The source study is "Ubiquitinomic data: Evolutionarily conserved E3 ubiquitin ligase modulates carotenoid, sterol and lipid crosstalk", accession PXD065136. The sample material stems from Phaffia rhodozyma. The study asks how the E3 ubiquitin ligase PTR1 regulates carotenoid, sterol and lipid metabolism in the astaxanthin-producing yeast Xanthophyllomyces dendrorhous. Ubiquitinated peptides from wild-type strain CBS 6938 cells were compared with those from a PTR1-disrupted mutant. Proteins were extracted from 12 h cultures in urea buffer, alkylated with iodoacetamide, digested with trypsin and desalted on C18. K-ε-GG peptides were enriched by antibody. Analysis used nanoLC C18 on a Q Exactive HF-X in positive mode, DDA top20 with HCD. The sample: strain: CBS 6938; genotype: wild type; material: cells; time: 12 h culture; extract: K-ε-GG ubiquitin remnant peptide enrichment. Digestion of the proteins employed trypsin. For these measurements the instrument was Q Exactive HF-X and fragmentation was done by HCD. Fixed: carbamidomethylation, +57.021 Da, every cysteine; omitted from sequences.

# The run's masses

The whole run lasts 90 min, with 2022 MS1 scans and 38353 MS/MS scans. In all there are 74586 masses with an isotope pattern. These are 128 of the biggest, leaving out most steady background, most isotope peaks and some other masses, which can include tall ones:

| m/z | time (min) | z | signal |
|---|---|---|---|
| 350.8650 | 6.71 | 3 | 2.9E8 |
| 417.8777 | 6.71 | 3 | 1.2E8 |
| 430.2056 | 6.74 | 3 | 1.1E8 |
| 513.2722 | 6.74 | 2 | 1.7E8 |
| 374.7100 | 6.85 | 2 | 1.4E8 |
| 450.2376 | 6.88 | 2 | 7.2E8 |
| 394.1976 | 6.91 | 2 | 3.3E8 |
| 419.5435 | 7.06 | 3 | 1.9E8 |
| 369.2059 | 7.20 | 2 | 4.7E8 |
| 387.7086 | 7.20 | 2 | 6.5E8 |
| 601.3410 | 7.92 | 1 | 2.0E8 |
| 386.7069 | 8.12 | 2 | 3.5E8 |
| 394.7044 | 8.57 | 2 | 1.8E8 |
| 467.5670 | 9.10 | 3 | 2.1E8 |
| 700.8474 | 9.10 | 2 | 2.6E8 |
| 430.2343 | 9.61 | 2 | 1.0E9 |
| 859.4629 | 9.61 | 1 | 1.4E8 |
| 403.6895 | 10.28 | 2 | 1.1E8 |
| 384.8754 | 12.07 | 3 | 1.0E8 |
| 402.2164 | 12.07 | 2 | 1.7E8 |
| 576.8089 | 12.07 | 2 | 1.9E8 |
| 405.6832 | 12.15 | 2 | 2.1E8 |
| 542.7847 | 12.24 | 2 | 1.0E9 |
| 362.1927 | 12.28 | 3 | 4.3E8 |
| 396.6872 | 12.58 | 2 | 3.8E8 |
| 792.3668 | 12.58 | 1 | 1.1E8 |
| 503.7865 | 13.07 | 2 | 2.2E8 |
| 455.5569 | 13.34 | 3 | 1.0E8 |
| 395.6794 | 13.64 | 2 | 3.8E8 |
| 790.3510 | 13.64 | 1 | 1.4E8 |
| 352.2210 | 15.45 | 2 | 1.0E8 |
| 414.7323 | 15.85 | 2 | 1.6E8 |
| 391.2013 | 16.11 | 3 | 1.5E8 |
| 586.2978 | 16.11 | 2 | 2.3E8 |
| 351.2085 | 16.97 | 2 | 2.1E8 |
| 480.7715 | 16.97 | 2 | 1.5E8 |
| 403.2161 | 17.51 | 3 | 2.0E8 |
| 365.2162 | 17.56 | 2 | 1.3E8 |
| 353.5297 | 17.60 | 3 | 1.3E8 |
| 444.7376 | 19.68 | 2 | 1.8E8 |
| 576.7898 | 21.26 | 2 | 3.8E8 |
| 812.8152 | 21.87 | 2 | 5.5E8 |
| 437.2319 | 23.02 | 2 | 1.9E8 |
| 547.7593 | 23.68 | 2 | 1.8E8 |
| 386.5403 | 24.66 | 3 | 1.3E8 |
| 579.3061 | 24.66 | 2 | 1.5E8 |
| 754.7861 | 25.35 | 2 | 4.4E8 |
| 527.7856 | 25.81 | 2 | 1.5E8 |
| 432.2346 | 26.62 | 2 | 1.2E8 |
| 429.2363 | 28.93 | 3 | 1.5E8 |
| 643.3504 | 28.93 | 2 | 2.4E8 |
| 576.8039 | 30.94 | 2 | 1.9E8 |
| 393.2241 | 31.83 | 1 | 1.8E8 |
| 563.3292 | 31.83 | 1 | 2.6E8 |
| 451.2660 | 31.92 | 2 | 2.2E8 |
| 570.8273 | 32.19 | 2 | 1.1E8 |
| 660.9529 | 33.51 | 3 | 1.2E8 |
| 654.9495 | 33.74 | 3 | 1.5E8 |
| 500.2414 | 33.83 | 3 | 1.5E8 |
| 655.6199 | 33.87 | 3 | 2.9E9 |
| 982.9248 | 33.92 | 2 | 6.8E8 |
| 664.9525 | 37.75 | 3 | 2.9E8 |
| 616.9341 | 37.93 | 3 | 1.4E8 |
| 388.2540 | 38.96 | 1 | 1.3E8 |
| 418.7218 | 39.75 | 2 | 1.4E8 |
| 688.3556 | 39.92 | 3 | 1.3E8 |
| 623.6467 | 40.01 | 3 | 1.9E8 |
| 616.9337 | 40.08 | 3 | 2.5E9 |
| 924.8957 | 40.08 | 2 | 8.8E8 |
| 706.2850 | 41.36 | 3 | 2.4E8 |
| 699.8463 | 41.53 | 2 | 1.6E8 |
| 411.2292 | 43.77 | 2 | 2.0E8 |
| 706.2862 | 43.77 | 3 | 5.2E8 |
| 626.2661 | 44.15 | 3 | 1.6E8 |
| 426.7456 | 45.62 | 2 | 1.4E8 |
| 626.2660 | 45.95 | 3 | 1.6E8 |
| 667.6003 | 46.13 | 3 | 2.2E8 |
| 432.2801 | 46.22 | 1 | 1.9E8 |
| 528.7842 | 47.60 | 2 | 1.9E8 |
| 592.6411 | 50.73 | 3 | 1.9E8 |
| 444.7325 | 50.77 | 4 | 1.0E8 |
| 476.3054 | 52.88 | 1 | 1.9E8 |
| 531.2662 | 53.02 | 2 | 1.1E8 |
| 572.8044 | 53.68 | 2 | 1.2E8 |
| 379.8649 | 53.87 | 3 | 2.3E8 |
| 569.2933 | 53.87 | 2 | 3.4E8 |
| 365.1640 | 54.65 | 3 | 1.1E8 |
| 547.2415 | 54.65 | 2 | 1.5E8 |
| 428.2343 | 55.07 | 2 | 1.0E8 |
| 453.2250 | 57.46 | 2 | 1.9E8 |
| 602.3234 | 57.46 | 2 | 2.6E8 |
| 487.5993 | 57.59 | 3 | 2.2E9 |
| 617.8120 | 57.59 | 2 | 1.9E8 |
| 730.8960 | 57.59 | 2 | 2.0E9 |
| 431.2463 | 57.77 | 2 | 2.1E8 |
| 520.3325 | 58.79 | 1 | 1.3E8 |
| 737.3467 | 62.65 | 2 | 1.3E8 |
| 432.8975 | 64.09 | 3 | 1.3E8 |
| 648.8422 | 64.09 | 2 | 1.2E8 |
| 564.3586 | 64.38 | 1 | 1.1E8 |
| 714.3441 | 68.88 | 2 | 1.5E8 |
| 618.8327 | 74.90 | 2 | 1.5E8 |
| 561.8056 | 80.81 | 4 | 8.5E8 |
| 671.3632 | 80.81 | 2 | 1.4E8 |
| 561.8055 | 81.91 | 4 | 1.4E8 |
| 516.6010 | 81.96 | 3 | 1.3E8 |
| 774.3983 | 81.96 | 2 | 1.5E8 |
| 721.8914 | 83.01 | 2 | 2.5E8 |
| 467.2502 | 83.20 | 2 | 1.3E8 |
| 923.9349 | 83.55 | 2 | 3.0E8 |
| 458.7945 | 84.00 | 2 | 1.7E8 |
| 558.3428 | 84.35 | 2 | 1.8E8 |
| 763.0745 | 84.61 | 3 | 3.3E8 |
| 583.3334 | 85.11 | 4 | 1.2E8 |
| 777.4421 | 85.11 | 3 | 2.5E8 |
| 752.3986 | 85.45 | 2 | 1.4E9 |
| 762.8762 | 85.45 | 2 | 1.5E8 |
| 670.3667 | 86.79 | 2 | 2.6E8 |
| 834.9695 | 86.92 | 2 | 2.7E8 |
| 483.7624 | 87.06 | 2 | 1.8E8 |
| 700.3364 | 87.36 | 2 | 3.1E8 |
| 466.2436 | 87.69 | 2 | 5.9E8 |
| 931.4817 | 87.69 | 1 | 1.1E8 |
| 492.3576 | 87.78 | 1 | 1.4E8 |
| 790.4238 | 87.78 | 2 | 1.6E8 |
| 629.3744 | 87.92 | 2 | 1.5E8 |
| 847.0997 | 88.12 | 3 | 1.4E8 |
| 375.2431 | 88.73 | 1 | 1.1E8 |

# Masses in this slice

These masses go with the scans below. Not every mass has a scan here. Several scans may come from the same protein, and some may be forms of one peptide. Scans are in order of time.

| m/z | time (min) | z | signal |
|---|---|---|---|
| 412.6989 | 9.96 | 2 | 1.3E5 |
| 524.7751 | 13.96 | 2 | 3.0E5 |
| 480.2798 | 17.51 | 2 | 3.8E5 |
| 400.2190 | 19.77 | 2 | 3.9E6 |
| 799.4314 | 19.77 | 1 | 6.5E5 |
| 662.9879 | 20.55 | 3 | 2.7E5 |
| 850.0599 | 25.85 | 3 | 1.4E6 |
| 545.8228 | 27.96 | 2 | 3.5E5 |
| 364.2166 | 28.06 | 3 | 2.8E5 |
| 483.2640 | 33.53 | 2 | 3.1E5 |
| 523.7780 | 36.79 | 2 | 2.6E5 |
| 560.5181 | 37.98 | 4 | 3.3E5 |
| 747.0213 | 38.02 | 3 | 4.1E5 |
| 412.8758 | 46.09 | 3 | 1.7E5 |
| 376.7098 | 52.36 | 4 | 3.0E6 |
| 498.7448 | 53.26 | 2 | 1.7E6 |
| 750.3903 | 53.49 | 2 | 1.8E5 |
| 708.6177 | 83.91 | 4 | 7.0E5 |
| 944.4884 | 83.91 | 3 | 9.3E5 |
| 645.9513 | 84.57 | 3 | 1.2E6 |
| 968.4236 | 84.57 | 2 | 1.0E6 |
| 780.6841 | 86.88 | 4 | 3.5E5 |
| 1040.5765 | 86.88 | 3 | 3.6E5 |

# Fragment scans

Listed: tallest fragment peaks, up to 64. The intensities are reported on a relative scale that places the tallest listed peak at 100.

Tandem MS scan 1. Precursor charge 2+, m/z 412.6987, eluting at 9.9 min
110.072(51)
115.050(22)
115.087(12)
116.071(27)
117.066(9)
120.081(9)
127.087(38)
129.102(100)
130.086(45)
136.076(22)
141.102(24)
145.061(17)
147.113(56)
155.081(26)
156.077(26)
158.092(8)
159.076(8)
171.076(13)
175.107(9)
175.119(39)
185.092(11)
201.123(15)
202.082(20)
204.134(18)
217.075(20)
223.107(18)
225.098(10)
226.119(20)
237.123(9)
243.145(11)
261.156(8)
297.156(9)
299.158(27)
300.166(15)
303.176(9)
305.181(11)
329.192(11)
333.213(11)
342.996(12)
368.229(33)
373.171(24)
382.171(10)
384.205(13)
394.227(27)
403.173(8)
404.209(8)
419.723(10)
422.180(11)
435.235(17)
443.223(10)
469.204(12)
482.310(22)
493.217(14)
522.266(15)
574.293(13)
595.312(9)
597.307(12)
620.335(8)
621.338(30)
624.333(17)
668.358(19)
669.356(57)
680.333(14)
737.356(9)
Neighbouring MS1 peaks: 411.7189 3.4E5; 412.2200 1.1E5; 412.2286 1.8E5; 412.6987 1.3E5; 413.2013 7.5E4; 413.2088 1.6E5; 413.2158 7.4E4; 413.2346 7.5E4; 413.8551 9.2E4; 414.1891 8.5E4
Shortlist:
* SGGTSPYR (confidence 90%)
Fragment assignments: a2 = 117.066; imm(Y) = 136.076; b2 = 145.061; y1-NH3 = 158.092; y1 = 175.119; b3 = 202.082; y3 = 435.235; b6-H2O = 469.204; y4 = 522.266; y6 = 680.333; y7 = 737.356

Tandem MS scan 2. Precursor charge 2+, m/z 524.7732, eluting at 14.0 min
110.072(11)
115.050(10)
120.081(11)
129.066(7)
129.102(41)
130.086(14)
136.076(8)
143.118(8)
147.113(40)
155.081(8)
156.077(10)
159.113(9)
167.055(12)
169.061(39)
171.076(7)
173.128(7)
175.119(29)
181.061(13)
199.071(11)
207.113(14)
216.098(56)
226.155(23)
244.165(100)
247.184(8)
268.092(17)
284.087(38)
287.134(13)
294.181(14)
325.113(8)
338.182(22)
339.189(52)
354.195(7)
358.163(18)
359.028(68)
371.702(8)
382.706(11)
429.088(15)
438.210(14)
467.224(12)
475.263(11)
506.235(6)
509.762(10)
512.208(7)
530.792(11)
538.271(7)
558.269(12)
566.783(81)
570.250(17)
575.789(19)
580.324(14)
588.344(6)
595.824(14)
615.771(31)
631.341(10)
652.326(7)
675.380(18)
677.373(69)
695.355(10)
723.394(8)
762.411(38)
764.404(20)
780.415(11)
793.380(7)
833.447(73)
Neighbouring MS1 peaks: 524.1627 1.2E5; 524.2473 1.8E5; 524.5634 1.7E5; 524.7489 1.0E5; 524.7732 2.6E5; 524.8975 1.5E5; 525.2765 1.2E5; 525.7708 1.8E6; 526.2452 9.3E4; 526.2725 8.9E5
Shortlist:
* SQASSIQATR (confidence 99%)
Fragment assignments: y1 = 175.119; b2-NH3 = 199.071; b2 = 216.098; b3 = 287.134; y4 = 475.263; y5 = 588.344; y6 = 675.380; y7 = 762.411; y8 = 833.447

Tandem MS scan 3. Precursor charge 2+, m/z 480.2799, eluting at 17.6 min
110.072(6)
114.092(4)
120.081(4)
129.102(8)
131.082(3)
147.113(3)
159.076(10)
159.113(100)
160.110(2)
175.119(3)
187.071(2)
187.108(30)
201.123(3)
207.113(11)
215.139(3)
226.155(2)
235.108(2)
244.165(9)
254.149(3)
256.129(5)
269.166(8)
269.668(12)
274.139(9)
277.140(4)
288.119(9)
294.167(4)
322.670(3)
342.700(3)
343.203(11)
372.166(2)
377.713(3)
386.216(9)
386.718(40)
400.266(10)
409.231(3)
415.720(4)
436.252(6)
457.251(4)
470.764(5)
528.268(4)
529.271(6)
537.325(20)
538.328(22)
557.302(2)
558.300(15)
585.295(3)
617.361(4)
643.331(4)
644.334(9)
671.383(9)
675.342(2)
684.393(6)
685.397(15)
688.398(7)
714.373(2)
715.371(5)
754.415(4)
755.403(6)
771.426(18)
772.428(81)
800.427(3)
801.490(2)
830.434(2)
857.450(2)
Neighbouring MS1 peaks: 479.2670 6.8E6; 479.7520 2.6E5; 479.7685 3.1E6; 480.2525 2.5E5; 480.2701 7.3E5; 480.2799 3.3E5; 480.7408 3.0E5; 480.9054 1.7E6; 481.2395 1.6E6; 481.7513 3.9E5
Shortlist:
* ASLAEK(+114.04)VK (confidence 90%)
Fragment assignments: y1-H2O = 129.102; a2 = 131.082; y1 = 147.113; b2 = 159.076; a3 = 244.165; b3-H2O = 254.149; y7-NH3 2+ = 436.252; y4 = 617.361; y5 = 688.398; b6 = 714.373; y6 = 801.490
Likely co-fragmented peptide: TGEITNPAR/2 at m/z 479.75, with y1 = 175.119; b3 = 288.119; y4 = 457.251; y5 = 558.300; y6 = 671.383; y7 = 800.427; y8 = 857.450

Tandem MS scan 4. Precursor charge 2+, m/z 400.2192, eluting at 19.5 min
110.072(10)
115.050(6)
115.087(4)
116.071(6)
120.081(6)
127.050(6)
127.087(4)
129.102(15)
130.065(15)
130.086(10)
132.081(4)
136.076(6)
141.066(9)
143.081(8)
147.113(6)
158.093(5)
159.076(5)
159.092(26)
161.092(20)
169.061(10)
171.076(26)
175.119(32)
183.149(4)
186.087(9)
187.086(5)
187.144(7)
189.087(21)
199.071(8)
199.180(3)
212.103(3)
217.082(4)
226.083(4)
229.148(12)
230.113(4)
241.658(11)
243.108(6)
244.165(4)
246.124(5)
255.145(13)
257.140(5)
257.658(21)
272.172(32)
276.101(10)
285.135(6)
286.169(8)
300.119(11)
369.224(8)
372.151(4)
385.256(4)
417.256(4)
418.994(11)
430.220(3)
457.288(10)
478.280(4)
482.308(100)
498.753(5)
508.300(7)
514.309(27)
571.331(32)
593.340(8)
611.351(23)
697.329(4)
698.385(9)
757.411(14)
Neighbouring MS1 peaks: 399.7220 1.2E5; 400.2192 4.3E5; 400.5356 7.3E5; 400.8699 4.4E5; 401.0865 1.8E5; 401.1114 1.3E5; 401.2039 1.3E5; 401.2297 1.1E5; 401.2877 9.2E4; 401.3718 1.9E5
Shortlist:
* TSEPIPR (confidence 99%)
Fragment assignments: y1-NH3 = 158.093; a2 = 161.092; b2-H2O = 171.076; y1 = 175.119; b2 = 189.087; int. SE-H2O = 199.071; int. SE = 217.082; y4 2+ = 241.658; y2-NH3 = 255.145; y2 = 272.172; b3-H2O = 300.119; y3 = 385.256; y4 = 482.308; y5-H2O = 593.340; y5 = 611.351; y6 = 698.385

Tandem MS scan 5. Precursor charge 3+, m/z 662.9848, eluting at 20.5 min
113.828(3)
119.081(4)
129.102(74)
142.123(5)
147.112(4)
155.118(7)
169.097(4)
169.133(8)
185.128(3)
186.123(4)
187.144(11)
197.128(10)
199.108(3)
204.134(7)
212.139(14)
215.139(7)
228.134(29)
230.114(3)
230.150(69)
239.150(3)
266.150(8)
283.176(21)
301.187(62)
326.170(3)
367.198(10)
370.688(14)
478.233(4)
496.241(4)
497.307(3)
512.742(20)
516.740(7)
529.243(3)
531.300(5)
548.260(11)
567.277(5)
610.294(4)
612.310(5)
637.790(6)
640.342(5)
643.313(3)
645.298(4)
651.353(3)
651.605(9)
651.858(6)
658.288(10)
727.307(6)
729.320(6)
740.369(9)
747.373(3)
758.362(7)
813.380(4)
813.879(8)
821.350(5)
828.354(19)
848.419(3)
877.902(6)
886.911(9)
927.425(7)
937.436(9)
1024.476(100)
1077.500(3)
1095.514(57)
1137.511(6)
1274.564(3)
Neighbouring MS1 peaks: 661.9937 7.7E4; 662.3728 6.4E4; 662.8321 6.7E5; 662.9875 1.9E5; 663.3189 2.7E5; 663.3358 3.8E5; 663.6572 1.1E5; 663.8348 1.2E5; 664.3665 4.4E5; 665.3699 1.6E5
Shortlist:
* LTEQGALHSSDTTDNK(+114.04)R (confidence 90%)
Fragment assignments: a2 = 187.144; b2-H2O = 197.128; b2 = 215.139; y3 2+ = 266.150; b3-H2O = 326.170; y8-H2O 2+ = 516.740; y3 = 531.300; y10 2+ = 637.790; y5 = 747.373; y13 2+ = 758.362; y14-H2O 2+ = 813.380; y14-NH3 2+ = 813.879; y6 = 848.419; y15-H2O 2+ = 877.902; y15 2+ = 886.911; y16 2+ = 937.436; y9 = 1137.511; y10 = 1274.564
Likely co-fragmented peptide: TKAPVTCAEYGK/2 at m/z 662.83, with y1 = 147.112; y2 = 204.134; b2 = 230.150; b3 = 301.187; y3 = 367.198; y4 = 496.241; b5 = 497.307; y5 = 567.277; y6 = 727.307; y7 = 828.354; y8 = 927.425; y9 = 1024.476; y10 = 1095.514

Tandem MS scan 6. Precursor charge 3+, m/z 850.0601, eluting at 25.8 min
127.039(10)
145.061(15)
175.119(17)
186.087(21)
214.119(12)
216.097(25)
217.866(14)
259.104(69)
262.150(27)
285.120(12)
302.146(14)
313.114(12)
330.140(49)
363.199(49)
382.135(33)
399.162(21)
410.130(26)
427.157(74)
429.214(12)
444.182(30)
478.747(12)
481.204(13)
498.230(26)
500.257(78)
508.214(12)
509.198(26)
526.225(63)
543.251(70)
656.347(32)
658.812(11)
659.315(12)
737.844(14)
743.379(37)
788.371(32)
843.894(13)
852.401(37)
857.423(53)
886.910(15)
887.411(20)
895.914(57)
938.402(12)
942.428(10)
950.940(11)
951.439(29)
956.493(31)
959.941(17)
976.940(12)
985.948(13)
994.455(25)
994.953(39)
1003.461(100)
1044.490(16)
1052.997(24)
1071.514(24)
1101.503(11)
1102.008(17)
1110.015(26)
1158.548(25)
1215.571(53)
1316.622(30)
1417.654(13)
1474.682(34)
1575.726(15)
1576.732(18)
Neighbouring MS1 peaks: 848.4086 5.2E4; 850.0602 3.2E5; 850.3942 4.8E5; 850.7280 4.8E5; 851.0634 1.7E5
Shortlist:
* SGNANVSQSGATGTTGSDVNSGVHTSR (confidence 99%)
Fragment assignments: b2 = 145.061; y1 = 175.119; int. NA = 186.087; int. NV = 214.119; int. SQ = 216.097; b3 = 259.104; y2 = 262.150; a4 = 302.146; b4-NH3 = 313.114; b4 = 330.140; y3 = 363.199; b5-NH3 = 427.157; y8 2+ = 429.214; b5 = 444.182; y9 2+ = 478.747; y4 = 500.257; b6-NH3 = 526.225; b6 = 543.251; y6 = 656.347; y13 2+ = 658.812; y13 2+ 13C = 659.315; y15 2+ = 737.844; y7 = 743.379; y16 2+ = 788.371; y18-NH3 2+ = 843.894; y18 2+ = 852.401; y8 = 857.423; y19-H2O 2+ = 886.910; y19-H2O 2+ 13C = 887.411; y19 2+ = 895.914; y20-H2O 2+ = 950.940; y20-NH3 2+ = 951.439; y9 = 956.493; y20 2+ = 959.941; y21-H2O 2+ = 994.455; y21-NH3 2+ = 994.953; y21 2+ = 1003.461; y22-NH3 2+ = 1044.490; y22 2+ = 1052.997; y10 = 1071.514; y23-NH3 2+ = 1101.503; y23-NH3 2+ 13C = 1102.008; y23 2+ = 1110.015; y11 = 1158.548; y12 = 1215.571; y13 = 1316.622; y14 = 1417.654; y15 = 1474.682; y16 = 1575.726; y16 13C = 1576.732

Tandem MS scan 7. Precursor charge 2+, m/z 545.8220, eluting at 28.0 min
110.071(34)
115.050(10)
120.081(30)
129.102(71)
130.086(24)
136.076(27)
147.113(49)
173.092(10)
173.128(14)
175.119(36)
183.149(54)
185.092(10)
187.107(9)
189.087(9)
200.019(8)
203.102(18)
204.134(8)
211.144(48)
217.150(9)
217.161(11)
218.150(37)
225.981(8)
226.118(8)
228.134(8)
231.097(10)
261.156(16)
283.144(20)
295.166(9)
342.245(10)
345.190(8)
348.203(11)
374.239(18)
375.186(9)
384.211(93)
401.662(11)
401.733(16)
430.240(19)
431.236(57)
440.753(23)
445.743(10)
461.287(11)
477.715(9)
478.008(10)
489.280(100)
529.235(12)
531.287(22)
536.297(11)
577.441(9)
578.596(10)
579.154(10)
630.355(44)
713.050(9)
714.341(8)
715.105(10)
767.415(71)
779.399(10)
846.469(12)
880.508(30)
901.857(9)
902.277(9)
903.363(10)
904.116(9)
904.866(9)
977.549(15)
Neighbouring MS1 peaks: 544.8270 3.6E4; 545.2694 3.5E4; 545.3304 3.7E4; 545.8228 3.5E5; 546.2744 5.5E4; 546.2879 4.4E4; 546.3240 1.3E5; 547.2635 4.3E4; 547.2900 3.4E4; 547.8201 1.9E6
Shortlist:
* LPLHVNQAAK (confidence 99%)
Fragment assignments: imm(H) = 110.071; y1-H2O = 129.102; y1-NH3 = 130.086; y1 = 147.113; a2 = 183.149; b2 = 211.144; y2 = 218.150; int. PLH = 348.203; y7 2+ = 384.211; b7 2+ = 401.733; y8 2+ = 440.753; b4 = 461.287; y9 2+ = 489.280; y5 = 531.287; y6 = 630.355; y7 = 767.415; y9 = 977.549

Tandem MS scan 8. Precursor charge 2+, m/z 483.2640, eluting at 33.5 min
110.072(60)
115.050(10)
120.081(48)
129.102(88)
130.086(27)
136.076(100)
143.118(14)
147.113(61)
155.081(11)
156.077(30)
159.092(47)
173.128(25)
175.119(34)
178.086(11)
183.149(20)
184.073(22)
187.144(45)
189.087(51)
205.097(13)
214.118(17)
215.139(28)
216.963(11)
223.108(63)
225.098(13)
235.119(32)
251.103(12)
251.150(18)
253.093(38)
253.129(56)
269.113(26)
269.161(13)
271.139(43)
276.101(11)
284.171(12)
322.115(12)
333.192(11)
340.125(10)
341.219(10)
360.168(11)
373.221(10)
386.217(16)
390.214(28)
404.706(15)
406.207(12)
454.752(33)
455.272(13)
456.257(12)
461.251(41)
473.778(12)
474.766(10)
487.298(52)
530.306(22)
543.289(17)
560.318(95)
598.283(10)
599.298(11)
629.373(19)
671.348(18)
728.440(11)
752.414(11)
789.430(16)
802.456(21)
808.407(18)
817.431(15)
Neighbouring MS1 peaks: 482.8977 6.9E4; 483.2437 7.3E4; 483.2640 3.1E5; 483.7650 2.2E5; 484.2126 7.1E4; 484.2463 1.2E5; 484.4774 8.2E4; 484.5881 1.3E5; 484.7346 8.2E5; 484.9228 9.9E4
Shortlist:
* YK(+114.04)VAGWK (confidence 99%)
Fragment assignments: y1-H2O = 129.102; y1-NH3 = 130.086; imm(Y) = 136.076; y1 = 147.113; imm(W) = 159.092; y2 = 333.192; y3 = 390.214; b2 = 406.207; y4 = 461.251; y5-NH3 = 543.289; y5 = 560.318; y6 = 802.456

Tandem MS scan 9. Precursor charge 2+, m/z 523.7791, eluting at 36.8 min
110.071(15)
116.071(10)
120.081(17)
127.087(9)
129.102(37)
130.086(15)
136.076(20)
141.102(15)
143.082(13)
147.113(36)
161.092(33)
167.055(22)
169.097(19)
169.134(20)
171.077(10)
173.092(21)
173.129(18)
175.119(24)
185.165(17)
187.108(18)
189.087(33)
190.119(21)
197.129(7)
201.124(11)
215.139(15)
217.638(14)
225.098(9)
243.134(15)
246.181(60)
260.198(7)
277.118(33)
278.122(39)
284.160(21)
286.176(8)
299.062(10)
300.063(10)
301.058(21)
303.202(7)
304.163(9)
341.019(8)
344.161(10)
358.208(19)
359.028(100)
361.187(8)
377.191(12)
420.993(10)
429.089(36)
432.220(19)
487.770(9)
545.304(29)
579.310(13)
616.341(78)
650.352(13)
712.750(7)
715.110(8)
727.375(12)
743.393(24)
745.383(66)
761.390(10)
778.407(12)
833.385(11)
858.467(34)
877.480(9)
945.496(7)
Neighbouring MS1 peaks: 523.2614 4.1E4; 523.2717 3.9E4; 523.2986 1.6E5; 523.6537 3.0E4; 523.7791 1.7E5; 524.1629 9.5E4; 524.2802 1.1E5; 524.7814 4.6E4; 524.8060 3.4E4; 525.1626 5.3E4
Shortlist:
* TSLEAIQER (confidence 99%)
Fragment assignments: a2 = 161.092; b2-H2O = 171.077; y1 = 175.119; b2 = 189.087; b3-H2O = 284.160; y2 = 304.163; y3 = 432.220; y4 = 545.304; y5 = 616.341; y6-H2O = 727.375; b7 = 743.393; y6 = 745.383; y7 = 858.467; y8 = 945.496

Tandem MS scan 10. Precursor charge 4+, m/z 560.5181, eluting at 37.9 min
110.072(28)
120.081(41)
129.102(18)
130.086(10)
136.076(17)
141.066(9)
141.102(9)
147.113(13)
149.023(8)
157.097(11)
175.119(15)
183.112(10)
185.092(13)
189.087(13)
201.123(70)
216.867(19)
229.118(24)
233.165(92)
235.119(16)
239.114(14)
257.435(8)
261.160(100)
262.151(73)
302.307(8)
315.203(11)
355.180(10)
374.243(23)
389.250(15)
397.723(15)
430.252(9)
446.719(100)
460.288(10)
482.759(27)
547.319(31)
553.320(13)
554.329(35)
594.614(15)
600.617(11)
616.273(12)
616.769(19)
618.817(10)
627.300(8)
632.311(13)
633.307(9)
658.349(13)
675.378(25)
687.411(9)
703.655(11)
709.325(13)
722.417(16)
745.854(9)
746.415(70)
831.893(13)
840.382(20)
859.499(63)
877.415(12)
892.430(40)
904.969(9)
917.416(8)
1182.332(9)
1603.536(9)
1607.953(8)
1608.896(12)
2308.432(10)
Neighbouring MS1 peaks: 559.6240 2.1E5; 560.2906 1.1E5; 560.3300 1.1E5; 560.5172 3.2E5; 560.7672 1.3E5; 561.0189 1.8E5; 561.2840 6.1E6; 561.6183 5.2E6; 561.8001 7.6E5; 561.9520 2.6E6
Shortlist:
* LDNPHTAAGIQGSHSTGAFDSR (confidence 90%)
Fragment assignments: imm(H) = 110.072; imm(F) = 120.081; y1 = 175.119; a2 = 201.123; b2 = 229.118; y2 = 262.151; y18 3+ = 600.617; y12-H2O 2+ = 616.273; y12-NH3 2+ = 616.769; y21 3+ = 709.325; y15 2+ = 745.854; y17 2+ = 831.893; y8 = 840.382; b9 = 877.415

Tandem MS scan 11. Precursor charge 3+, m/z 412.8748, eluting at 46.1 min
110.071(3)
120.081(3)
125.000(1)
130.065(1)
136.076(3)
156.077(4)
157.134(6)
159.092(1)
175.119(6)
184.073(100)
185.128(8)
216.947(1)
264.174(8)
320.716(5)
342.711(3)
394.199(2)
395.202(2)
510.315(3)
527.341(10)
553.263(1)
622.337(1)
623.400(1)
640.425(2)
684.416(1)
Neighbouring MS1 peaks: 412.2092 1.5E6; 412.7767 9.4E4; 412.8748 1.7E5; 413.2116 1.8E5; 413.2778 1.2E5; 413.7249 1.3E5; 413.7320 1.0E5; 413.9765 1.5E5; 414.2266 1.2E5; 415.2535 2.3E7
Shortlist: none found

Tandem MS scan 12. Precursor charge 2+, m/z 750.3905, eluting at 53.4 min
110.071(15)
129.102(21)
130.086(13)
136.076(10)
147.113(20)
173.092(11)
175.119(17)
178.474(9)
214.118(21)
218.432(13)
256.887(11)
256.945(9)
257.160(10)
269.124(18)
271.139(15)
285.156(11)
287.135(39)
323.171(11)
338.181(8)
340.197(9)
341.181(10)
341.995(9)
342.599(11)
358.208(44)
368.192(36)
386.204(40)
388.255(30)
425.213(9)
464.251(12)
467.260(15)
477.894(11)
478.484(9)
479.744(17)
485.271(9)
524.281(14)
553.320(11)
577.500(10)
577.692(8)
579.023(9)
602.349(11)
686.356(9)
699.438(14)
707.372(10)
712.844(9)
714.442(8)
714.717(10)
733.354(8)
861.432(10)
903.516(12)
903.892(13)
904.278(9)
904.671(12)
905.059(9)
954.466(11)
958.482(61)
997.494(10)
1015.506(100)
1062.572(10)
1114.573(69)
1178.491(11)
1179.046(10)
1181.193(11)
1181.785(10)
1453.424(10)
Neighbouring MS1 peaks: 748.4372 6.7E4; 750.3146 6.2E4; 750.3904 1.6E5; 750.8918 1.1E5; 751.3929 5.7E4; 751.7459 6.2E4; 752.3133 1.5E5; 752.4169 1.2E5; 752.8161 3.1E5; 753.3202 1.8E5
Shortlist:
* TAGGVVGPGSDVDLGAK (confidence 99%)
Fragment assignments: y1-H2O = 129.102; y1-NH3 = 130.086; y1 = 147.113; b2 = 173.092; int. GGV = 214.118; y3-H2O = 257.160; b4-H2O = 269.124; int. AGGV = 285.156; b4 = 287.135; a5 = 358.208; b5-H2O = 368.192; b5 = 386.204; y4 = 388.255; b6-H2O = 467.260; y10 2+ = 479.744; b6 = 485.271; b7-H2O = 524.281; y6 = 602.349; y9 = 861.432; y10 = 958.482; b12 = 997.494; y11 = 1015.506; y12 = 1114.573

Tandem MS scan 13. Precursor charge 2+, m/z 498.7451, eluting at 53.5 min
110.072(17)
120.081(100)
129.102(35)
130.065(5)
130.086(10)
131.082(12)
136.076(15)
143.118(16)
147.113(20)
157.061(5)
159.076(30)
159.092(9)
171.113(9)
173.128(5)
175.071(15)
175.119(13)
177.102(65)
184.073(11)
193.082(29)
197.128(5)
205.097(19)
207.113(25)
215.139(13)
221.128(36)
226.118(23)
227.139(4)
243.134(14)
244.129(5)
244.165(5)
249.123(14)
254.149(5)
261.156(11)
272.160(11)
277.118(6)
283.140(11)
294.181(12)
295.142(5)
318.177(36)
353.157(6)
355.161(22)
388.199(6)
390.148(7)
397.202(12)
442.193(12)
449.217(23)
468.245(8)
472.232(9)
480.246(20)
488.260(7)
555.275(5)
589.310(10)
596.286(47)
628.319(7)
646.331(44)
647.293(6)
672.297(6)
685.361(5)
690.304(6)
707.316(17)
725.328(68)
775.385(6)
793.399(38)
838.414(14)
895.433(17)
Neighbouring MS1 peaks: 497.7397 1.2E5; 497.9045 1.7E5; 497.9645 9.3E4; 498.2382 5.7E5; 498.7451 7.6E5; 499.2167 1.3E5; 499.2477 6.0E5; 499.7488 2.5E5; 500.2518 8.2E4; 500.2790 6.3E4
Shortlist:
* TGIEFMGNK (confidence 99%)
Fragment assignments: imm(F) = 120.081; y1-H2O = 129.102; y1-NH3 = 130.086; a2 = 131.082; y1 = 147.113; b2 = 159.076; y2-NH3 = 244.129; a3 = 244.165; b3-H2O = 254.149; y2 = 261.156; b3 = 272.160; y3 = 318.177; y4 = 449.217; y5 = 596.286; y6-H2O = 707.316; y6 = 725.328; y7 = 838.414; y8 = 895.433

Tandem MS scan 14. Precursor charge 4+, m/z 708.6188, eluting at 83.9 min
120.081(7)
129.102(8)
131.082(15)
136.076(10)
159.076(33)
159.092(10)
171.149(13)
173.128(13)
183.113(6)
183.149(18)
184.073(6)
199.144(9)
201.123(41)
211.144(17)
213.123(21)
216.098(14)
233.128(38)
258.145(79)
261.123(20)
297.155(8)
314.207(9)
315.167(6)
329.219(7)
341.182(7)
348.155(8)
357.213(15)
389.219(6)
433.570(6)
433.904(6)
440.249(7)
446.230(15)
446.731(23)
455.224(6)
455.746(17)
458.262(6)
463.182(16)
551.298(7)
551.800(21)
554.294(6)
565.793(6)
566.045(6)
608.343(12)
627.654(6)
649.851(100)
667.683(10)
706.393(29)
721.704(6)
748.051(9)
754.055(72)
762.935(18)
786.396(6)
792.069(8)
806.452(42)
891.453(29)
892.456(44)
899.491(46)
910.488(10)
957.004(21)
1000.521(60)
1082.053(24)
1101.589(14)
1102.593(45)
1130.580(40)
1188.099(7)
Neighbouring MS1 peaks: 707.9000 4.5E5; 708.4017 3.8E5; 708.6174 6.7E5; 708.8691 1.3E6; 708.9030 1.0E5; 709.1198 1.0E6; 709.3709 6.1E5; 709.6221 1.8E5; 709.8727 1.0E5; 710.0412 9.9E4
Shortlist:
* SAVVTNPYSDWSLLPYKPSNPSRPR (confidence 99%)
Fragment assignments: a2 = 131.082; imm(Y) = 136.076; b2 = 159.076; imm(W) = 159.092; int. VV-CO = 171.149; int. VT-CO = 173.128; int. VT-H2O = 183.113; int. LP-CO = 183.149; int. VV = 199.144; int. VT = 201.123; int. LP = 211.144; int. TN = 216.098; int. PY-CO = 233.128; b3 = 258.145; int. PY = 261.123; int. VTN-H2O = 297.155; int. SLL = 314.207; int. VTN = 315.167; a4 = 329.219; int. PYS = 348.155; b4 = 357.213; int. PYK = 389.219; y11 3+ = 433.570; y11 3+ 13C = 433.904; b5-H2O = 440.249; y8 2+ = 455.746; b5 = 458.262; int. PYSD = 463.182; b6-H2O = 554.294; y11 2+ = 649.851; y12 2+ = 706.393; y18 3+ = 721.704; y19 3+ = 754.055; y13 2+ = 762.935; y20 3+ = 792.069; y14 2+ = 806.452; y15 2+ = 899.491; y8 = 910.488; y16 2+ = 957.004; y17 2+ = 1000.521; y18 2+ = 1082.053; y19 2+ = 1130.580

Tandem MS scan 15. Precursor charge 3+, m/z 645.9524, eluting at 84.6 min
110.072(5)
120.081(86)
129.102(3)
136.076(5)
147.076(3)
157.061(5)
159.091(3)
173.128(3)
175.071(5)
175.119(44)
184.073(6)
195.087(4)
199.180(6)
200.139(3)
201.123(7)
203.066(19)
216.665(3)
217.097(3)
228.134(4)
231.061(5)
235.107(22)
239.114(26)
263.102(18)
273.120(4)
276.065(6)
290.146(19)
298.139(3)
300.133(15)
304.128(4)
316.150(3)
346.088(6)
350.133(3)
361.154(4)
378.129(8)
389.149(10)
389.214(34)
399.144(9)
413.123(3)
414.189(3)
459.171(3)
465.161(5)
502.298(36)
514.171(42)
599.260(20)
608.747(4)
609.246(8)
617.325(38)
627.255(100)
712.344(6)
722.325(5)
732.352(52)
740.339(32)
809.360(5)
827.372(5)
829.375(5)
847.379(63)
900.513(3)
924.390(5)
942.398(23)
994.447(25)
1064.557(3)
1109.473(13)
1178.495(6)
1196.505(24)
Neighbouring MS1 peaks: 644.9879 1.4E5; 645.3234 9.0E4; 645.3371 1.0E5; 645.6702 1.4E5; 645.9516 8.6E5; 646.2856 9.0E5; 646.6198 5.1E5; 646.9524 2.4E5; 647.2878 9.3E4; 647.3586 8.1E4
Shortlist:
* THCDIISDFDDDLVDR (confidence 99%)
Fragment assignments: imm(H) = 110.072; imm(F) = 120.081; int. IS-CO = 173.128; int. SD-CO = 175.071; y1 = 175.119; int. IS = 201.123; int. SD = 203.066; int. DD = 231.061; int. DF-CO = 235.107; b2 = 239.114; int. DF = 263.102; y2-NH3 = 273.120; int. CD = 276.065; y2 = 290.146; int. ISD-H2O = 298.139; int. ISD = 316.150; int. DDD = 346.088; int. SDF = 350.133; int. DFD = 378.129; int. CDI = 389.149; y3 = 389.214; b3 = 399.144; int. HCD = 413.123; b7 2+ = 414.189; int. DDDL = 459.171; int. SDFD = 465.161; y4 = 502.298; b4 = 514.171; a5 = 599.260; b5-H2O = 609.246; y5 = 617.325; b5 = 627.255; a6 = 712.344; b6-H2O = 722.325; y6 = 732.352; b6 = 740.339; b7-H2O = 809.360; b7 = 827.372; y7-H2O = 829.375; y7 = 847.379; b8-H2O = 924.390; b8 = 942.398; y8 = 994.447; y9 = 1109.473; y10-H2O = 1178.495; y10 = 1196.505

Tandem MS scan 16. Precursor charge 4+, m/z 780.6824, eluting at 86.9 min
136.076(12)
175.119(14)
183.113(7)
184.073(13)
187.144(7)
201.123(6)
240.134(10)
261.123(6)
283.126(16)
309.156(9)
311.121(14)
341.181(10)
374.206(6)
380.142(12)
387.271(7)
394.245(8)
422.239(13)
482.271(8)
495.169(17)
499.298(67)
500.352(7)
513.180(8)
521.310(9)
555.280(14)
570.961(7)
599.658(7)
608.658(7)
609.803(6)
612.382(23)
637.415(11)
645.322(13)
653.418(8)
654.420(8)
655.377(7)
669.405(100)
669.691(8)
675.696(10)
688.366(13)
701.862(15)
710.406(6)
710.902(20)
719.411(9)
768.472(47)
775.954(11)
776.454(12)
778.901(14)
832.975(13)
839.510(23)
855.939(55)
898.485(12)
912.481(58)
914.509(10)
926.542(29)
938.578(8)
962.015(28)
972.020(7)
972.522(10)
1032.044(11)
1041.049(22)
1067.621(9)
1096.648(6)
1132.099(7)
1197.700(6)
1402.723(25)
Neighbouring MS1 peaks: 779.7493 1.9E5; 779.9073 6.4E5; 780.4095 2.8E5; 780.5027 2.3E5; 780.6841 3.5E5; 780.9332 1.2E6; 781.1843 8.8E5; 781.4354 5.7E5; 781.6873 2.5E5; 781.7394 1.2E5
Shortlist:
* IASWSHLTNAHALPGPGIVTGLSAVGLPLNR (confidence 98%)
Fragment assignments: y1 = 175.119; int. VT-H2O = 183.113; int. VT = 201.123; int. PGPG = 309.156; int. PGPGI = 422.239; y4-NH3 = 482.271; y4 = 499.298; int. PGPGIV = 521.310; b17 3+ = 570.961; b18 3+ = 608.658; b11 2+ = 609.803; y5 = 612.382; b12 2+ = 645.322; y6 = 669.405; b13 2+ = 701.862; y7 = 768.472; b15 2+ = 778.901; y8 = 839.510; b17 2+ = 855.939; b18 2+ = 912.481; y9 = 926.542; b19 2+ = 962.015; b21-H2O 2+ = 1032.044; b21 2+ = 1041.049; y11 = 1096.648; b23-H2O 2+ = 1132.099; y12 = 1197.700; b13 = 1402.723

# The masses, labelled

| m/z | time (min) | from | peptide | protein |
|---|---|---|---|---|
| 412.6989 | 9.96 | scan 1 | SGGTSPYR | Uncharacterized protein (A0A0F7SHP1) |
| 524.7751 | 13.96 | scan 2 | SQASSIQATR | Actinin-like protein (A0A0F7SPI5) |
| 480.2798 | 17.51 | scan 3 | ASLAEK(+114.04)VK | Uncharacterized protein (A0A0F7SUM1) |
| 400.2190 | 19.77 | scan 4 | TSEPIPR | Uncharacterized protein (A0A0F7SUM1) |
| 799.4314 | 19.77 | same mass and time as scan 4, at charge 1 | TSEPIPR | Uncharacterized protein (A0A0F7SUM1) |
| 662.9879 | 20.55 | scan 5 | LTEQGALHSSDTTDNK(+114.04)R | Uncharacterized protein (A0A0F7SUM1) |
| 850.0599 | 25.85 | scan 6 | SGNANVSQSGATGTTGSDVNSGVHTSR | Uncharacterized protein (A0A0F7SUM1) |
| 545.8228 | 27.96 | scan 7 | LPLHVNQAAK | Orotidine 5'-phosphate decarboxylase (A0A0F7SM16) |
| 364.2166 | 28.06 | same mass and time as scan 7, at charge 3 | LPLHVNQAAK | Orotidine 5'-phosphate decarboxylase (A0A0F7SM16) |
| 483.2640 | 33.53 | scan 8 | YK(+114.04)VAGWK | Orotidine 5'-phosphate decarboxylase (A0A0F7SM16) |
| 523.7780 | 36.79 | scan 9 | TSLEAIQER | Actinin-like protein (A0A0F7SPI5) |
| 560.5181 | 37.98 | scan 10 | LDNPHTAAGIQGSHSTGAFDSR | Uncharacterized protein (A0A0F7SUM1) |
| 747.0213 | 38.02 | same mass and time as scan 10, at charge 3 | LDNPHTAAGIQGSHSTGAFDSR | Uncharacterized protein (A0A0F7SUM1) |
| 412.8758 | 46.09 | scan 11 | not assigned | - |
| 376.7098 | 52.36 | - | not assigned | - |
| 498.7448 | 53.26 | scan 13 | TGIEFMGNK | Concanavalin A-like lectin/glucanase, subgroup (A0A0F7SFR5) |
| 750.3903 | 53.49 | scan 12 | TAGGVVGPGSDVDLGAK | Uncharacterized protein (A0A0F7SHP1) |
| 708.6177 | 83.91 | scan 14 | SAVVTNPYSDWSLLPYKPSNPSRPR | Concanavalin A-like lectin/glucanase, subgroup (A0A0F7SFR5) |
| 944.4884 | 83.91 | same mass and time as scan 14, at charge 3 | SAVVTNPYSDWSLLPYKPSNPSRPR | Concanavalin A-like lectin/glucanase, subgroup (A0A0F7SFR5) |
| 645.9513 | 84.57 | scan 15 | THCDIISDFDDDLVDR | Orotidine 5'-phosphate decarboxylase (A0A0F7SM16) |
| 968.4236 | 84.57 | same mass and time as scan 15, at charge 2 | THCDIISDFDDDLVDR | Orotidine 5'-phosphate decarboxylase (A0A0F7SM16) |
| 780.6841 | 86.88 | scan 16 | IASWSHLTNAHALPGPGIVTGLSAVGLPLNR | Orotidine 5'-phosphate decarboxylase (A0A0F7SM16) |
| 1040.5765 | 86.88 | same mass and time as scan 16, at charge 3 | IASWSHLTNAHALPGPGIVTGLSAVGLPLNR | Orotidine 5'-phosphate decarboxylase (A0A0F7SM16) |

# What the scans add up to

- Scans 1 and 12: 2 peptides of Uncharacterized protein (A0A0F7SHP1, Phaffia rhodozyma). These scans cover residues 356-380 of its 502 residues.
- Scans 2 and 9: 2 peptides of Actinin-like protein (A0A0F7SPI5, Phaffia rhodozyma). These scans cover residues 6-14 and 414-423 of its 639 residues.
- Scans 3, 4, 5, 6 and 10: 5 peptides of Uncharacterized protein (A0A0F7SUM1, Phaffia rhodozyma). These scans cover residues 20-70, 79-100 and 434-441 of its 448 residues.
- Scans 7, 8, 15 and 16: 4 peptides of Orotidine 5'-phosphate decarboxylase (A0A0F7SM16, Phaffia rhodozyma). These scans cover residues 15-24, 65-80, 116-146 and 266-272 of its 280 residues.
- Scans 13 and 14: 2 peptides of Concanavalin A-like lectin/glucanase, subgroup (A0A0F7SFR5, Phaffia rhodozyma). These scans cover residues 118-126 and 130-154 of its 227 residues.